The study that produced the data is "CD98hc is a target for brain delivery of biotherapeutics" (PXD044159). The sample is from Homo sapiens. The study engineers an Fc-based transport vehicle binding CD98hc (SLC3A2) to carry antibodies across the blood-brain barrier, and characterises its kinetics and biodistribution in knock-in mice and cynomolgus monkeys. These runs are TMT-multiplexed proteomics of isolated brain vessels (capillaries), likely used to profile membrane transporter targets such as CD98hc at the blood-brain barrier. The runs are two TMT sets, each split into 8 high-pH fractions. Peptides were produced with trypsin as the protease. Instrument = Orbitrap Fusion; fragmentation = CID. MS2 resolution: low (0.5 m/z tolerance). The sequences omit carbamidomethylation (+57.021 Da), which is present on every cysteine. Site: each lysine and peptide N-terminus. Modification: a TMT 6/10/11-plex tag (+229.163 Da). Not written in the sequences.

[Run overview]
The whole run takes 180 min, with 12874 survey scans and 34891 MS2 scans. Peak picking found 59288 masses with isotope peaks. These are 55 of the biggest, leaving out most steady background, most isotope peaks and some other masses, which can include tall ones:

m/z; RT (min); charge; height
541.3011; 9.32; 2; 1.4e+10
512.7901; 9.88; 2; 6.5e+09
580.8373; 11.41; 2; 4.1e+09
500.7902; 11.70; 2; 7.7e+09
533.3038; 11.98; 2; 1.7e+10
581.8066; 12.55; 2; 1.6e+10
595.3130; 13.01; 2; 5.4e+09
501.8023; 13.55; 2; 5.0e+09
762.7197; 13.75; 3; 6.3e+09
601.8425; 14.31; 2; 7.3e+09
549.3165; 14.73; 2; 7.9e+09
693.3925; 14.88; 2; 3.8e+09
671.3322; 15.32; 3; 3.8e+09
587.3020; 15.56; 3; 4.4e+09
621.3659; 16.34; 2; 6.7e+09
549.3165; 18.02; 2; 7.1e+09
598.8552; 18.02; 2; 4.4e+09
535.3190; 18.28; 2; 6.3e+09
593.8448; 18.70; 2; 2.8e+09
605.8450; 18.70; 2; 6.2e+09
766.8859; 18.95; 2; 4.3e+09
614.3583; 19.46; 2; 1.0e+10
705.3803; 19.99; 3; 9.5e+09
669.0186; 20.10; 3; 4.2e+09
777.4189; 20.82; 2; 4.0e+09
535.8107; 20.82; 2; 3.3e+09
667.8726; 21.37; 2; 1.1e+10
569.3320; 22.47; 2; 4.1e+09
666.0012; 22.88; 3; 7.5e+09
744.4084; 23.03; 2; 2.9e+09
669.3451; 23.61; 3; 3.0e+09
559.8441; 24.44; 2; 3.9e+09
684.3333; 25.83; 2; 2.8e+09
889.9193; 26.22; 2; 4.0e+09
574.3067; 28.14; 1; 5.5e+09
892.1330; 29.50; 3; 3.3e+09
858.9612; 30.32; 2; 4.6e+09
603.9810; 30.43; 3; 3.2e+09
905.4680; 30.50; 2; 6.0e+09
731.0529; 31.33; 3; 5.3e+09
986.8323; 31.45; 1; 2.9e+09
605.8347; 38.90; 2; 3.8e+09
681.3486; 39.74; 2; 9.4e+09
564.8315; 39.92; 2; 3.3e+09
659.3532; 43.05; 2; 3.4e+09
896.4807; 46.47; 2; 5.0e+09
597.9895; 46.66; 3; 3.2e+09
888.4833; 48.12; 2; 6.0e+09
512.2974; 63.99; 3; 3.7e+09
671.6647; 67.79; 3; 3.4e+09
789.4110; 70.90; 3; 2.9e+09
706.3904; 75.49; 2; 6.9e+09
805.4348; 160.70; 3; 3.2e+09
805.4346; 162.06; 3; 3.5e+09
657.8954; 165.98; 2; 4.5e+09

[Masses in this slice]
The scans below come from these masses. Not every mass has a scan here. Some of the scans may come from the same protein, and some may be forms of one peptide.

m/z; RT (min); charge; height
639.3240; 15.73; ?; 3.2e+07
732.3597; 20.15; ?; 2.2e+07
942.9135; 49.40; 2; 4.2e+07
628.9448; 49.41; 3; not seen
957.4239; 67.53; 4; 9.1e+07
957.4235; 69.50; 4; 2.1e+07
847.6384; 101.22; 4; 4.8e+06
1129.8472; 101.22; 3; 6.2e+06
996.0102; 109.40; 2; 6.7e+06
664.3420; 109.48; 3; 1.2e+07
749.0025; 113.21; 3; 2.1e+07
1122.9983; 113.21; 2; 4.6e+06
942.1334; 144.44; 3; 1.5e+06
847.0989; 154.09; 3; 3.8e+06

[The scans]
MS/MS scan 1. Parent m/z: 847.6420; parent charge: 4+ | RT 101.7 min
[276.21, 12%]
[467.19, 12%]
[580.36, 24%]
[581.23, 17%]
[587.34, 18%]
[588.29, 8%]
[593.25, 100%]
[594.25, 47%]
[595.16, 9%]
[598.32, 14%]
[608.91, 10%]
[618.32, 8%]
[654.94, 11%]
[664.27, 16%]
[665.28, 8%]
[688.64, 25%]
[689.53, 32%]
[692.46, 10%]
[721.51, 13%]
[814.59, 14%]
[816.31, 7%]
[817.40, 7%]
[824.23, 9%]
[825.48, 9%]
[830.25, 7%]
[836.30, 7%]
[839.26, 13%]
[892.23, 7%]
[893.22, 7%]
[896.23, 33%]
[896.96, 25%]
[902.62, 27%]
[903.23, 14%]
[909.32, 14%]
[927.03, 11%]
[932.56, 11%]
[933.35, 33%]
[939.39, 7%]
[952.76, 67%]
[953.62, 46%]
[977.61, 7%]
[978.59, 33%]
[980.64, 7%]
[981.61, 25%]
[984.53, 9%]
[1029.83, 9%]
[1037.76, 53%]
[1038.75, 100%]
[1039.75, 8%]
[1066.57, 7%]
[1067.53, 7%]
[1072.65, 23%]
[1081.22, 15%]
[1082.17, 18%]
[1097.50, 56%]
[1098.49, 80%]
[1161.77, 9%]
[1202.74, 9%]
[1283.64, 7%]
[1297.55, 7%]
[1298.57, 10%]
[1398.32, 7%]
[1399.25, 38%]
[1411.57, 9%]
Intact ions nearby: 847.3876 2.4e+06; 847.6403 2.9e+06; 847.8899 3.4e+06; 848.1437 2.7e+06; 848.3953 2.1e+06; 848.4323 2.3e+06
Matched peaks: 276.21 is y(2); 593.25 is y(5); 594.25 is y(5) isotope; 608.91 is b(8) 2+; 664.27 is y(6); 665.28 is y(6) isotope; 814.59 is b(12) 2+; 824.23 is y(7); 830.25 is y(21) 3+; 896.23 is b(13) 2+; 909.32 is y(16) 2+; 939.39 is y(8); 952.76 is b(14) 2+; 1029.83 is y(26) 3+; 1037.76 is b(16) 2+; 1067.53 is y(9); 1081.22 is b(17) 2+; 1297.55 is y(11)-NH3; 1398.32 is b(22) 2+
ID: ALEVEECRCPPGYIGLSCQDCAPGYTR - 99%
Source protein: Basement membrane-specific heparan sulfate proteoglycan core protein (HSPG2, P98160)

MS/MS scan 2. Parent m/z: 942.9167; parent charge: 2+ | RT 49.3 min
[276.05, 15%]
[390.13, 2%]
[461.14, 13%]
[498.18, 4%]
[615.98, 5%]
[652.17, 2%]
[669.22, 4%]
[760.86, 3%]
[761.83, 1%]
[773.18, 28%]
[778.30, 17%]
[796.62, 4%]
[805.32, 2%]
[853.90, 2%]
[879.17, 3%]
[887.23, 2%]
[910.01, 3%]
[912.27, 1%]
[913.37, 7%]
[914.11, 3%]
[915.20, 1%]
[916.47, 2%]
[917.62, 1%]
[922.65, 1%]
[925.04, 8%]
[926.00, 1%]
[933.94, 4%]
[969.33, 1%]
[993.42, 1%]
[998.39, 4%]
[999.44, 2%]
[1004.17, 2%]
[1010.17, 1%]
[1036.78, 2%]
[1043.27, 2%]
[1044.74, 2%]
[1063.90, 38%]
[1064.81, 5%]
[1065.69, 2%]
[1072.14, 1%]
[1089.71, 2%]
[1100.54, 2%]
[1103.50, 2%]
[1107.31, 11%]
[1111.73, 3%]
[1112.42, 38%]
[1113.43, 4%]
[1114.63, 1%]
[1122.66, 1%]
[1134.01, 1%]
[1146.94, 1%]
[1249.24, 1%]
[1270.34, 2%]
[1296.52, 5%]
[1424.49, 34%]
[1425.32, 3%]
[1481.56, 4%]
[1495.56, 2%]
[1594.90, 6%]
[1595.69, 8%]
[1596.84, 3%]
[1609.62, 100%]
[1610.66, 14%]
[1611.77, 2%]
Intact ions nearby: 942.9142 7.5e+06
Matched peaks: 276.05 is y(2); 390.13 is b(1); 461.14 is y(4) or b(2); 773.18 is y(7); 778.30 is b(5); 887.23 is y(8); 913.37 is a(6); 933.94 is precursor-H2O 2+; 998.39 is b(7); 999.44 is b(7) isotope; 1107.31 is y(10); 1112.42 is b(8); 1113.43 is b(8) isotope; 1270.34 is y(11); 1296.52 is b(10); 1424.49 is y(13); 1425.32 is y(13) isotope; 1481.56 is b(12); 1609.62 is b(13); 1610.66 is b(13) isotope
ID: CAPGYYGNPSQGQPC - 99%
Source protein: Basement membrane-specific heparan sulfate proteoglycan core protein (HSPG2, P98160)

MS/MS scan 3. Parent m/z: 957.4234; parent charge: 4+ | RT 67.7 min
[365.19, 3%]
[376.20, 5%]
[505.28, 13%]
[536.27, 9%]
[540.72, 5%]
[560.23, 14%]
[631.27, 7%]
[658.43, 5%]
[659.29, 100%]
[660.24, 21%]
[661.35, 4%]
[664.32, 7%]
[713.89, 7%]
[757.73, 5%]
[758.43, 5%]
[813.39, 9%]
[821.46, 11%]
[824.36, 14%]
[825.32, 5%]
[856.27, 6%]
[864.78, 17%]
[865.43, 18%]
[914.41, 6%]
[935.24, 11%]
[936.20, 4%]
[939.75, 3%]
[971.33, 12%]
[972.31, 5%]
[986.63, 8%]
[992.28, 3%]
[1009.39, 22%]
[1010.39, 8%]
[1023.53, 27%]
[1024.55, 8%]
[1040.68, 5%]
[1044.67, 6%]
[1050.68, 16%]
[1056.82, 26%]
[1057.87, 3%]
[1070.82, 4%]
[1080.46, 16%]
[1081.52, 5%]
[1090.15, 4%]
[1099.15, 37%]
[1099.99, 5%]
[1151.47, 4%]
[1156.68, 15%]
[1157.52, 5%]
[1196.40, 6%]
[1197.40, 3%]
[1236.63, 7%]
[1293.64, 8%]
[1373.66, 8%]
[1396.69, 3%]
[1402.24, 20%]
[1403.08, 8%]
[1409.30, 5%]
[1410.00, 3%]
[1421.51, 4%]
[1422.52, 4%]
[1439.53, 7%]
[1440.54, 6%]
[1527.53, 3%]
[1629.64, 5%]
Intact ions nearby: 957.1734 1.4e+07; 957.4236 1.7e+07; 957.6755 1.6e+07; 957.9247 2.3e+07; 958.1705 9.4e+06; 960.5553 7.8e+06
Matched peaks: 376.20 is y(1); 505.28 is y(6) 2+; 536.27 is y(2); 560.23 is b(3); 631.27 is a(4); 659.29 is b(4); 660.24 is b(4) isotope; 664.32 is y(3); 713.89 is y(10) 2+; 813.39 is b(6); 821.46 is y(12) 2+; 824.36 is y(4); 825.32 is y(4) isotope; 864.78 is y(13) 2+; 914.41 is y(14) 2+; 986.63 is y(16) 2+; 1009.39 is y(6); 1010.39 is y(6) isotope; 1023.53 is b(8); 1024.55 is b(8) isotope; 1050.68 is y(17) 2+; 1080.46 is y(7); 1081.52 is y(7) isotope; 1099.15 is y(18) 2+; 1151.47 is y(8); 1156.68 is y(19) 2+; 1236.63 is y(20) 2+; 1293.64 is y(21) 2+; 1402.24 is y(23) 2+; 1409.30 is b(25) 2+; 1629.64 is b(13)
ID: DSQVPGPIGCNCDPQGSVSSQCDAAGQCQCK as its M+1 isotope - 85%
Source protein: Basement membrane-specific heparan sulfate proteoglycan core protein (HSPG2, P98160)

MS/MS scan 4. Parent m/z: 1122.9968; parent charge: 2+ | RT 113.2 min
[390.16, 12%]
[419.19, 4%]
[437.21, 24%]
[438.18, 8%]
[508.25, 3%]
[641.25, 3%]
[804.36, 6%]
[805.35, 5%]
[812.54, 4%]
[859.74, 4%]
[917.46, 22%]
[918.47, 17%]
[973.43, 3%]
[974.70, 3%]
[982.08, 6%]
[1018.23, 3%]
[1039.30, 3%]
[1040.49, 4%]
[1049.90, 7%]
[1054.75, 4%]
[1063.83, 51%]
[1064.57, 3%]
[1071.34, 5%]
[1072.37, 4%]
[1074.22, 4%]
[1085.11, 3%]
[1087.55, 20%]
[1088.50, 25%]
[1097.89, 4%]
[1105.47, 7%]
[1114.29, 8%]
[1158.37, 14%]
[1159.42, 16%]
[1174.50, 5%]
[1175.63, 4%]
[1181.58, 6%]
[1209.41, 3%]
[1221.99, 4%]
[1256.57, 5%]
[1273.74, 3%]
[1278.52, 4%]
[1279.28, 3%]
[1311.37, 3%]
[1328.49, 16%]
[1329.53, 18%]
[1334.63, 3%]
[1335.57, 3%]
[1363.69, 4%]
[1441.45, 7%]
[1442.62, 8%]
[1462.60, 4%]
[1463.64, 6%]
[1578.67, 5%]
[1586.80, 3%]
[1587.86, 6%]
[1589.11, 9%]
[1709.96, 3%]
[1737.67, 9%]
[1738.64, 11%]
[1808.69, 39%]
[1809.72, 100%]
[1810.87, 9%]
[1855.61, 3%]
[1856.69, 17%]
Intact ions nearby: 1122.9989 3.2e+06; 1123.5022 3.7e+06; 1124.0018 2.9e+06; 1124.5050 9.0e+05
Matched peaks: 390.16 is b(1); 419.19 is y(4)-H2O; 437.21 is y(4); 438.18 is y(4) isotope; 508.25 is y(5); 641.25 is b(4); 804.36 is b(5); 917.46 is b(6); 1071.34 is y(9); 1072.37 is y(9) isotope; 1087.55 is b(8); 1114.29 is precursor-H2O 2+; 1158.37 is y(10); 1174.50 is b(9); 1175.63 is b(9) isotope; 1311.37 is y(12)-NH3; 1328.49 is y(12); 1334.63 is b(10); 1335.57 is b(10) isotope; 1441.45 is y(13); 1462.60 is b(11); 1737.67 is b(13); 1738.64 is b(13) isotope; 1808.69 is b(14)
ID: CPPGYIGLSCQDCAPGYT - 99%
Source protein: Basement membrane-specific heparan sulfate proteoglycan core protein (HSPG2, P98160)

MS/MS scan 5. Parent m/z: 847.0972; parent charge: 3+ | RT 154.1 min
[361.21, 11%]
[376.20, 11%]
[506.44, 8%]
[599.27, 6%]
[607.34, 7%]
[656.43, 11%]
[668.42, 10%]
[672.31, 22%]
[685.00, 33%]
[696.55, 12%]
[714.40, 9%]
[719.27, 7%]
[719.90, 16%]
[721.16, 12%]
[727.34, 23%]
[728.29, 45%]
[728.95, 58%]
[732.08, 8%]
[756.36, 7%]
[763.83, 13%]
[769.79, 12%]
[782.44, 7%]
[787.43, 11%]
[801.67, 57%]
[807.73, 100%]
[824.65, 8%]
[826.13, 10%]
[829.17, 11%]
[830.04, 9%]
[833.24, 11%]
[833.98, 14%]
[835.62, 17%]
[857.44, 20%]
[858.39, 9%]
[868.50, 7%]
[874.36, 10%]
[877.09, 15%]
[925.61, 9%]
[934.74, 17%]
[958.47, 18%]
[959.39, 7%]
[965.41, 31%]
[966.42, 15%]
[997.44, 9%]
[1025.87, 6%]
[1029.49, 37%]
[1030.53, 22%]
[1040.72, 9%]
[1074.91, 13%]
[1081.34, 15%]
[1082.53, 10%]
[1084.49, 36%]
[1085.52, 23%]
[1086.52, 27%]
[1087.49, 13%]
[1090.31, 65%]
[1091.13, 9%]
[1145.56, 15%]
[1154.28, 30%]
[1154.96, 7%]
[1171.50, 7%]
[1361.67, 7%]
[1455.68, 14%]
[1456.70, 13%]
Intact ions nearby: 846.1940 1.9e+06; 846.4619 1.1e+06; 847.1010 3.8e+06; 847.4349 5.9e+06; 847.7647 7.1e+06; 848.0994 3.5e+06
Matched peaks: 361.21 is y(3); 607.34 is b(3); 656.43 is b(10) 2+; 672.31 is y(6); 685.00 is b(11) 2+; 719.27 is b(12)-H2O 2+; 728.29 is b(12) 2+; 782.44 is y(16)-H2O 2+; 787.43 is y(7); 824.65 is b(14)-H2O 2+; 857.44 is b(5); 858.39 is b(5) isotope; 874.36 is y(8); 877.09 is b(15) 2+; 925.61 is b(16)-H2O 2+; 934.74 is b(16) 2+; 958.47 is b(6); 959.39 is b(6) isotope; 1029.49 is b(7); 1030.53 is b(7) isotope; 1040.72 is b(18) 2+; 1084.49 is y(10); 1085.52 is y(10) isotope; 1086.52 is b(8); 1087.49 is b(8) isotope; 1090.31 is b(19) 2+; 1154.28 is b(20) 2+; 1171.50 is y(11); 1455.68 is b(12); 1456.70 is b(12) isotope
ID: YTLSYTAGPQGSPLSDPDVQIT - 99%
Source protein: Basement membrane-specific heparan sulfate proteoglycan core protein (HSPG2, P98160)

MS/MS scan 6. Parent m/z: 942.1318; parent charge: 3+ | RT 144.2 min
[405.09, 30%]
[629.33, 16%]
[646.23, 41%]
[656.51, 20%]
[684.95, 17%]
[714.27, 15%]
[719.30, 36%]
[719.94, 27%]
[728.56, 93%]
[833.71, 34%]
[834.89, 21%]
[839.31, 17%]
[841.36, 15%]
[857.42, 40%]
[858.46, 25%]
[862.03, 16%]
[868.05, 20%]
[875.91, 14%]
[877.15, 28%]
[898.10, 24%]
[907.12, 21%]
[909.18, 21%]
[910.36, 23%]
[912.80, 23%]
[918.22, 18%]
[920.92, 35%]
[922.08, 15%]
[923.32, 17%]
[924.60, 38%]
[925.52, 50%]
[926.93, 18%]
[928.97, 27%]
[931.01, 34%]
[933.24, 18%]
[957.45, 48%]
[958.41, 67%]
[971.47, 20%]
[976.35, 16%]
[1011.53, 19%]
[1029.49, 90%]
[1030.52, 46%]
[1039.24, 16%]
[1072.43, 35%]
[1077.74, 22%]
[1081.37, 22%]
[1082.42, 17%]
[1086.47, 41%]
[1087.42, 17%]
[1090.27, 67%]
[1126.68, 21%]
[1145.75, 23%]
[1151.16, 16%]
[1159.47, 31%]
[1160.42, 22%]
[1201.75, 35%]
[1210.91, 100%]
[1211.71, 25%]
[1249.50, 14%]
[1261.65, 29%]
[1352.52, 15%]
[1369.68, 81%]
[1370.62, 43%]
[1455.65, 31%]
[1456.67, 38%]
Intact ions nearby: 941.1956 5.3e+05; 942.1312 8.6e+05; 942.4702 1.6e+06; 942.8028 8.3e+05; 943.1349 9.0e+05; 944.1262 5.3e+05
Relative to scan 5, the neutral mass is about 285.10 Da heavier. Recurring here: scan 5's b(6), b(7), b(8), b(11) 2+, b(12), b(12) 2+, b(15) 2+ and b(19) 2+. Moved by the same mass: scan 5's y(3) to 646.23 (y(6) here), y(6) to 957.45 (y(9) here), y(7) to 1072.43 (y(10) here), y(8) to 1159.47 (y(11) here), y(10) to 1369.68 (y(13) here).
Matched peaks: 405.09 is y(4); 629.33 is y(6)-NH3; 646.23 is y(6); 684.95 is b(11) 2+; 719.30 is b(12)-H2O 2+; 728.56 is b(12) 2+; 833.71 is b(14) 2+; 839.31 is b(5)-H2O; 857.42 is b(5); 858.46 is b(5) isotope; 868.05 is b(15)-H2O 2+; 877.15 is b(15) 2+; 925.52 is b(16)-H2O 2+; 957.45 is y(9); 958.41 is b(6); 1011.53 is b(7)-H2O; 1029.49 is b(7); 1030.52 is b(7) isotope; 1072.43 is y(10); 1086.47 is b(8); 1087.42 is b(8) isotope; 1090.27 is b(19) 2+; 1159.47 is y(11); 1160.42 is y(11) isotope; 1201.75 is b(21)-H2O 2+; 1210.91 is b(21) 2+; 1369.68 is y(13); 1370.62 is y(13) isotope; 1455.65 is b(12); 1456.67 is y(14)
ID: YTLSYTAGPQGSPLSDPDVQITGNN - 90%
Source protein: Basement membrane-specific heparan sulfate proteoglycan core protein (HSPG2, P98160)

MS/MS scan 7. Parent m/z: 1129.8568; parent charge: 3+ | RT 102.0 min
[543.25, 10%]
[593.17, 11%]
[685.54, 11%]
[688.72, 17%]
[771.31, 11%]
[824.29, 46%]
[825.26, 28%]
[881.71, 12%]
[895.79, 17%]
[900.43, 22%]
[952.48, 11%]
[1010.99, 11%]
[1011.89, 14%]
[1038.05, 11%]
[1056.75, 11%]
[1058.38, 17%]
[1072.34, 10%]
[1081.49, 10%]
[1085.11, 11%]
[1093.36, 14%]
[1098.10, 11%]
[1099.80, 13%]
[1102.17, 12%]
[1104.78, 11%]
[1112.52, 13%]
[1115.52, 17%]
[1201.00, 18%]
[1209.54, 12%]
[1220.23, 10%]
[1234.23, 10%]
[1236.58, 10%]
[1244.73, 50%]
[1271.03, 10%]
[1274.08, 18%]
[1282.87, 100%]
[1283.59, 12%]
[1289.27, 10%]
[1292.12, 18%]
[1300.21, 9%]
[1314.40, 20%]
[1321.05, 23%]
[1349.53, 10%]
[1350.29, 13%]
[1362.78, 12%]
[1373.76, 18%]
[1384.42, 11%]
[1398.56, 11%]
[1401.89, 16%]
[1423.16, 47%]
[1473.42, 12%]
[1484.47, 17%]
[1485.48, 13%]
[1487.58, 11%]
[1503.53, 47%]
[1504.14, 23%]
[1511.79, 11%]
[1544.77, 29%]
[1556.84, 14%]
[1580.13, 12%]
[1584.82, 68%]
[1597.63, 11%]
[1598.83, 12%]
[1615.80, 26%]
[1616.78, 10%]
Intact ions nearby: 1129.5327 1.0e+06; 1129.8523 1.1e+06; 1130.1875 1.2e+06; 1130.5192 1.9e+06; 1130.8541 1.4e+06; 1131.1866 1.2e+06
Same neutral mass as scan 1, in a different charge state and at about the same time. Shared peaks include that scan's b(13) 2+, b(14) 2+, b(17) 2+, b(22) 2+, y(5) and y(7).
Matched peaks: 543.25 is b(3); 593.17 is y(5); 688.72 is b(9) 2+; 771.31 is b(5); 824.29 is y(7); 825.26 is y(7) isotope; 895.79 is b(13) 2+; 900.43 is b(6); 952.48 is b(14) 2+; 1081.49 is b(17) 2+; 1244.73 is y(21) 2+; 1282.87 is b(20) 2+; 1314.40 is y(11); 1362.78 is b(21) 2+; 1373.76 is y(23) 2+; 1398.56 is b(22) 2+; 1423.16 is y(24) 2+; 1484.47 is y(13); 1485.48 is y(13) isotope; 1487.58 is y(25) 2+; 1556.84 is b(25) 2+; 1597.63 is y(14)
ID: ALEVEECRCPPGYIGLSCQDCAPGYTR - 99%
Source protein: Basement membrane-specific heparan sulfate proteoglycan core protein (HSPG2, P98160)

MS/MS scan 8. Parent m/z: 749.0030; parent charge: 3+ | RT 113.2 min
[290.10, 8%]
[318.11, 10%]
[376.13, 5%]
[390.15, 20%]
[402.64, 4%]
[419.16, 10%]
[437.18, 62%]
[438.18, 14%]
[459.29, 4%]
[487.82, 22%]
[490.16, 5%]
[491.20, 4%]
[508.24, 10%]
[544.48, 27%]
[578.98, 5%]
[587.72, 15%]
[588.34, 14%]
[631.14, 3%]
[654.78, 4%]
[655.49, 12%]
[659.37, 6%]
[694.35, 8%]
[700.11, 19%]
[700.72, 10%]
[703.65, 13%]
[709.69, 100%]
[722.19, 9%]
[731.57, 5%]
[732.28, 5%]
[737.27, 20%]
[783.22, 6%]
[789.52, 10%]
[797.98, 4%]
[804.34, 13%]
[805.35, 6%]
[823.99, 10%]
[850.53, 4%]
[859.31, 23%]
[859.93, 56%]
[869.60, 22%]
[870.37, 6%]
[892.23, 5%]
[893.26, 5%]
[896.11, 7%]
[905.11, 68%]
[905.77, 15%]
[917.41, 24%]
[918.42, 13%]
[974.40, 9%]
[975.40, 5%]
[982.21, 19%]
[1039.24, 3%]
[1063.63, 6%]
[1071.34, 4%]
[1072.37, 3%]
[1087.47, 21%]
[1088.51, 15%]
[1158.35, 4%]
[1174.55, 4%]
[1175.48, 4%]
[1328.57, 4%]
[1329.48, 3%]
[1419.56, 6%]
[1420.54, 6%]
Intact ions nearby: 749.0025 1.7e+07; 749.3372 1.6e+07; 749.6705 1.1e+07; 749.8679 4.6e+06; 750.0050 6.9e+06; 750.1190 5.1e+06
Same neutral mass as scan 4, at another charge and at about the same time. Shared peaks include that scan's b(6), b(8), b(9), y(4), y(5), y(9), y(10) and y(12).
Matched peaks: 390.15 is b(1); 419.16 is y(4)-H2O; 437.18 is y(4); 438.18 is y(4) isotope; 487.82 is b(7) 2+; 490.16 is y(5)-H2O; 508.24 is y(5); 544.48 is b(8) 2+; 587.72 is b(9) 2+; 783.22 is y(7); 789.52 is b(12) 2+; 804.34 is b(5); 805.35 is b(5) isotope; 869.60 is b(13) 2+; 905.11 is b(14) 2+; 917.41 is b(6); 918.42 is b(6) isotope; 974.40 is b(7); 975.40 is b(7) isotope; 982.21 is b(16) 2+; 1063.63 is b(17) 2+; 1071.34 is y(9); 1087.47 is b(8); 1088.51 is b(8) isotope; 1158.35 is y(10); 1174.55 is b(9); 1328.57 is y(12); 1329.48 is y(12) isotope
ID: CPPGYIGLSCQDCAPGYT - 99%
Source protein: Basement membrane-specific heparan sulfate proteoglycan core protein (HSPG2, P98160)

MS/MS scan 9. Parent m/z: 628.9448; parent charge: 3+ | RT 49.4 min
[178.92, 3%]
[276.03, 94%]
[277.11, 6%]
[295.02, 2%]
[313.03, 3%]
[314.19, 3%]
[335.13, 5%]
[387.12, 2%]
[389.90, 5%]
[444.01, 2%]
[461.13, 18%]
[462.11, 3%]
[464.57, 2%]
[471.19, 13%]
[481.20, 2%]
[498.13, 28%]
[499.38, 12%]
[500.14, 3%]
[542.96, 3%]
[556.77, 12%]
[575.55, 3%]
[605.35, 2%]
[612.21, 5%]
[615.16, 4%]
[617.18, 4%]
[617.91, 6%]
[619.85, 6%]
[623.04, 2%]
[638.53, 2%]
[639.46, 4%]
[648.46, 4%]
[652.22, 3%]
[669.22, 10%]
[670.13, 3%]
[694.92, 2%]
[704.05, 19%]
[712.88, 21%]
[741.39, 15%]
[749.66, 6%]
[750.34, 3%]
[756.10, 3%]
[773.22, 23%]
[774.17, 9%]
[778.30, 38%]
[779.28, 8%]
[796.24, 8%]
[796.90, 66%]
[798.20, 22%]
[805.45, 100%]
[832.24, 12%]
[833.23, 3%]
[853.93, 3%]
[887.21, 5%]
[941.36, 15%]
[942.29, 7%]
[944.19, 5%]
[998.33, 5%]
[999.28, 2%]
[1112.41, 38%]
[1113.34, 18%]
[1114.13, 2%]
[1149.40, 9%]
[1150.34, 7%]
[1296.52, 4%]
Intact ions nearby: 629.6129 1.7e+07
Same neutral mass as scan 2, at another charge and at about the same time. The peaks in common include that scan's b(5), b(7), b(8), b(10), y(2), y(7) and y(8).
Matched peaks: 178.92 is y(1); 276.03 is y(2); 461.13 is y(4) or b(2); 471.19 is b(6) 2+; 556.77 is b(8) 2+; 605.35 is b(9) 2+; 615.16 is b(4); 712.88 is b(11) 2+; 741.39 is b(12) 2+; 750.34 is a(5); 773.22 is y(7); 774.17 is y(7) isotope; 778.30 is b(5); 779.28 is b(5) isotope; 796.24 is b(13)-H2O 2+; 805.45 is b(13) 2+; 853.93 is b(14) 2+; 887.21 is y(8); 941.36 is b(6); 942.29 is b(6) isotope; 944.19 is y(9); 998.33 is b(7); 999.28 is b(7) isotope; 1112.41 is b(8); 1113.34 is b(8) isotope; 1296.52 is b(10)
ID: CAPGYYGNPSQGQPC - 99%
Source protein: Basement membrane-specific heparan sulfate proteoglycan core protein (HSPG2, P98160)

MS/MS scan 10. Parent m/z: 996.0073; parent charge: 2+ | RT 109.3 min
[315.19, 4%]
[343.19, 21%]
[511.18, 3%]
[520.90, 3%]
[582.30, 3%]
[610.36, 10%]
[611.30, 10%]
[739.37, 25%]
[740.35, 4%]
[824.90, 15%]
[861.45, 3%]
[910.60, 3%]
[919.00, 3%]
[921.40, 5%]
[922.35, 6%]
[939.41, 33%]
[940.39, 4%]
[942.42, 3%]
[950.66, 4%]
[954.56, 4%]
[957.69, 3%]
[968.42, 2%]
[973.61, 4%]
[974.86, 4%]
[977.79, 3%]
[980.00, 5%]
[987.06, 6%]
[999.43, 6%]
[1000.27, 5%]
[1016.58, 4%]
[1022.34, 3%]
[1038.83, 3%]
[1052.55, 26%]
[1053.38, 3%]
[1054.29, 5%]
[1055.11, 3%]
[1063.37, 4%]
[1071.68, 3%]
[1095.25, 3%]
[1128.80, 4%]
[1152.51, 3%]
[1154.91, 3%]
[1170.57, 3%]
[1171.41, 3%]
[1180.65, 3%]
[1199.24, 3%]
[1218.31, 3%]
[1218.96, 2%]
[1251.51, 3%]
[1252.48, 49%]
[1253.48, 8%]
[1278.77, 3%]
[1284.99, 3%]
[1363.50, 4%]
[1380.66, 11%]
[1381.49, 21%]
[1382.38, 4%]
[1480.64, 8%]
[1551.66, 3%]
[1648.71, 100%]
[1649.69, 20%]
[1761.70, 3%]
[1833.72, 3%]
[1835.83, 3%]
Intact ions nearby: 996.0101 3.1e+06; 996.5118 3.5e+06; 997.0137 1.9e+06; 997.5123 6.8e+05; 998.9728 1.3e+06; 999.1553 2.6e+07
Matched peaks: 315.19 is a(1); 343.19 is b(1); 511.18 is b(3); 582.30 is a(4); 610.36 is b(4); 611.30 is y(4); 739.37 is b(5); 824.90 is y(14) 2+; 921.40 is y(7)-H2O; 922.35 is y(7)-NH3; 939.41 is y(7); 940.39 is y(7) isotope; 987.06 is precursor-H2O 2+; 1052.55 is b(8); 1053.38 is b(8) isotope; 1180.65 is b(9); 1251.51 is b(10); 1252.48 is y(10); 1253.48 is y(10) isotope; 1363.50 is y(11)-H2O; 1380.66 is b(11); 1381.49 is y(11); 1382.38 is y(11) isotope; 1480.64 is y(12); 1551.66 is y(13); 1648.71 is y(14); 1649.69 is y(14) isotope
ID: LPAVEPTDQAQ[Deamidated]YLCR - 99%
Source protein: Basement membrane-specific heparan sulfate proteoglycan core protein (HSPG2, P98160)

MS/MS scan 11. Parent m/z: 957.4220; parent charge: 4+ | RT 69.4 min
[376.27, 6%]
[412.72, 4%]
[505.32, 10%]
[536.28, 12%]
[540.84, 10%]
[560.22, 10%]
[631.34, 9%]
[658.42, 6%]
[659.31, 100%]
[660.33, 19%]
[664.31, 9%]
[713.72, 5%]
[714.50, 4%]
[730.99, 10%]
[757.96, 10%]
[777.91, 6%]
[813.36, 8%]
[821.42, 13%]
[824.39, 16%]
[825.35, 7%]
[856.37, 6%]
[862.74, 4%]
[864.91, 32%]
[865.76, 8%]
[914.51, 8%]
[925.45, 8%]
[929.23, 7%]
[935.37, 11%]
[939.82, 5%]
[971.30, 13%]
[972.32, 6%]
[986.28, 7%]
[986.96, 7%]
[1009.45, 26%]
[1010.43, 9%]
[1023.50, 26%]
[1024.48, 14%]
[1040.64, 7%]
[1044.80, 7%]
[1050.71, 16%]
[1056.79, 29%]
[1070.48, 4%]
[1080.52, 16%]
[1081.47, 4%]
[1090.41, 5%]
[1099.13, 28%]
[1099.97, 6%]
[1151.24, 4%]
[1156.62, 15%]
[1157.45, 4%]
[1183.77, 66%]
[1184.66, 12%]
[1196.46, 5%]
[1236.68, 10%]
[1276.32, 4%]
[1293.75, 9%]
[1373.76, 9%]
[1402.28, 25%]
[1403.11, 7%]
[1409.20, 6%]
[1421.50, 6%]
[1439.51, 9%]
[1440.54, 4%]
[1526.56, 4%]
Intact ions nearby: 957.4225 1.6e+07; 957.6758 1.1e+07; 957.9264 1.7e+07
Matched peaks: 376.27 is y(1); 412.72 is y(4) 2+; 505.32 is y(6) 2+; 536.28 is y(2); 540.84 is y(7) 2+ or b(9) 2+; 560.22 is b(3); 631.34 is a(4); 659.31 is b(4); 660.33 is b(4) isotope; 664.31 is y(3); 713.72 is y(10) 2+; 757.96 is b(12) 2+; 777.91 is y(11) 2+; 813.36 is b(6); 821.42 is y(12) 2+; 824.39 is y(4); 825.35 is y(4) isotope; 864.91 is y(13) 2+; 914.51 is y(14) 2+; 935.37 is y(5)-NH3; 986.28 is y(16) 2+; 1009.45 is y(6); 1010.43 is y(6) isotope; 1023.50 is b(8); 1024.48 is b(8) isotope; 1040.64 is b(18)-H2O 2+; 1050.71 is y(17) 2+; 1080.52 is y(7) or b(9); 1099.13 is y(18) 2+; 1156.62 is y(19) 2+; 1236.68 is y(20) 2+; 1293.75 is y(21) 2+; 1373.76 is y(22) 2+ or b(24) 2+; 1402.28 is y(23) 2+; 1409.20 is b(25) 2+; 1526.56 is y(26)-H2O 2+
ID: DSQVPGPIGCNCDPQGSVSSQCDAAGQCQCK as its M+1 isotope - 75%; or DSQVPGPIGCN[Deamidated]CDPQGSVSSQCDAAGQCQCK - 10%
Source protein: Basement membrane-specific heparan sulfate proteoglycan core protein (HSPG2, P98160), if the peptide is right

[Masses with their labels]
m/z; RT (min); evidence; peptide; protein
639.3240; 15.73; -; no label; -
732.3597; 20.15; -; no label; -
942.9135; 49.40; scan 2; CAPGYYGNPSQGQPC; HSPG2
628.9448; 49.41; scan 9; CAPGYYGNPSQGQPC; HSPG2
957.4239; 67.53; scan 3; DSQVPGPIGCNCDPQGSVSSQCDAAGQCQCK as its M+1 isotope; HSPG2
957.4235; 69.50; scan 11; DSQVPGPIGCNCDPQGSVSSQCDAAGQCQCK as its M+1 isotope (uncertain); HSPG2, if the peptide is right
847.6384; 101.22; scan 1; ALEVEECRCPPGYIGLSCQDCAPGYTR; HSPG2
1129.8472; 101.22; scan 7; ALEVEECRCPPGYIGLSCQDCAPGYTR; HSPG2
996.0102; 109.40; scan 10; LPAVEPTDQAQ[Deamidated]YLCR; HSPG2
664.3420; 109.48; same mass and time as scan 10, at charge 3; LPAVEPTDQAQ[Deamidated]YLCR; HSPG2
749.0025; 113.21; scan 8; CPPGYIGLSCQDCAPGYT; HSPG2
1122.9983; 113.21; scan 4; CPPGYIGLSCQDCAPGYT; HSPG2
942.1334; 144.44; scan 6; YTLSYTAGPQGSPLSDPDVQITGNN; HSPG2
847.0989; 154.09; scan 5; YTLSYTAGPQGSPLSDPDVQIT; HSPG2

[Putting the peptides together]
- Scans 1, 2, 3, 4, 5, 6, 7, 8, 9 and 10: 7 peptides of Basement membrane-specific heparan sulfate proteoglycan core protein (HSPG2, P98160). These scans cover residues 1249-1263, 1266-1296, 1417-1441, 1524-1550 and 1920-1934 of its 4391 residues. Scan 11 may belong here too.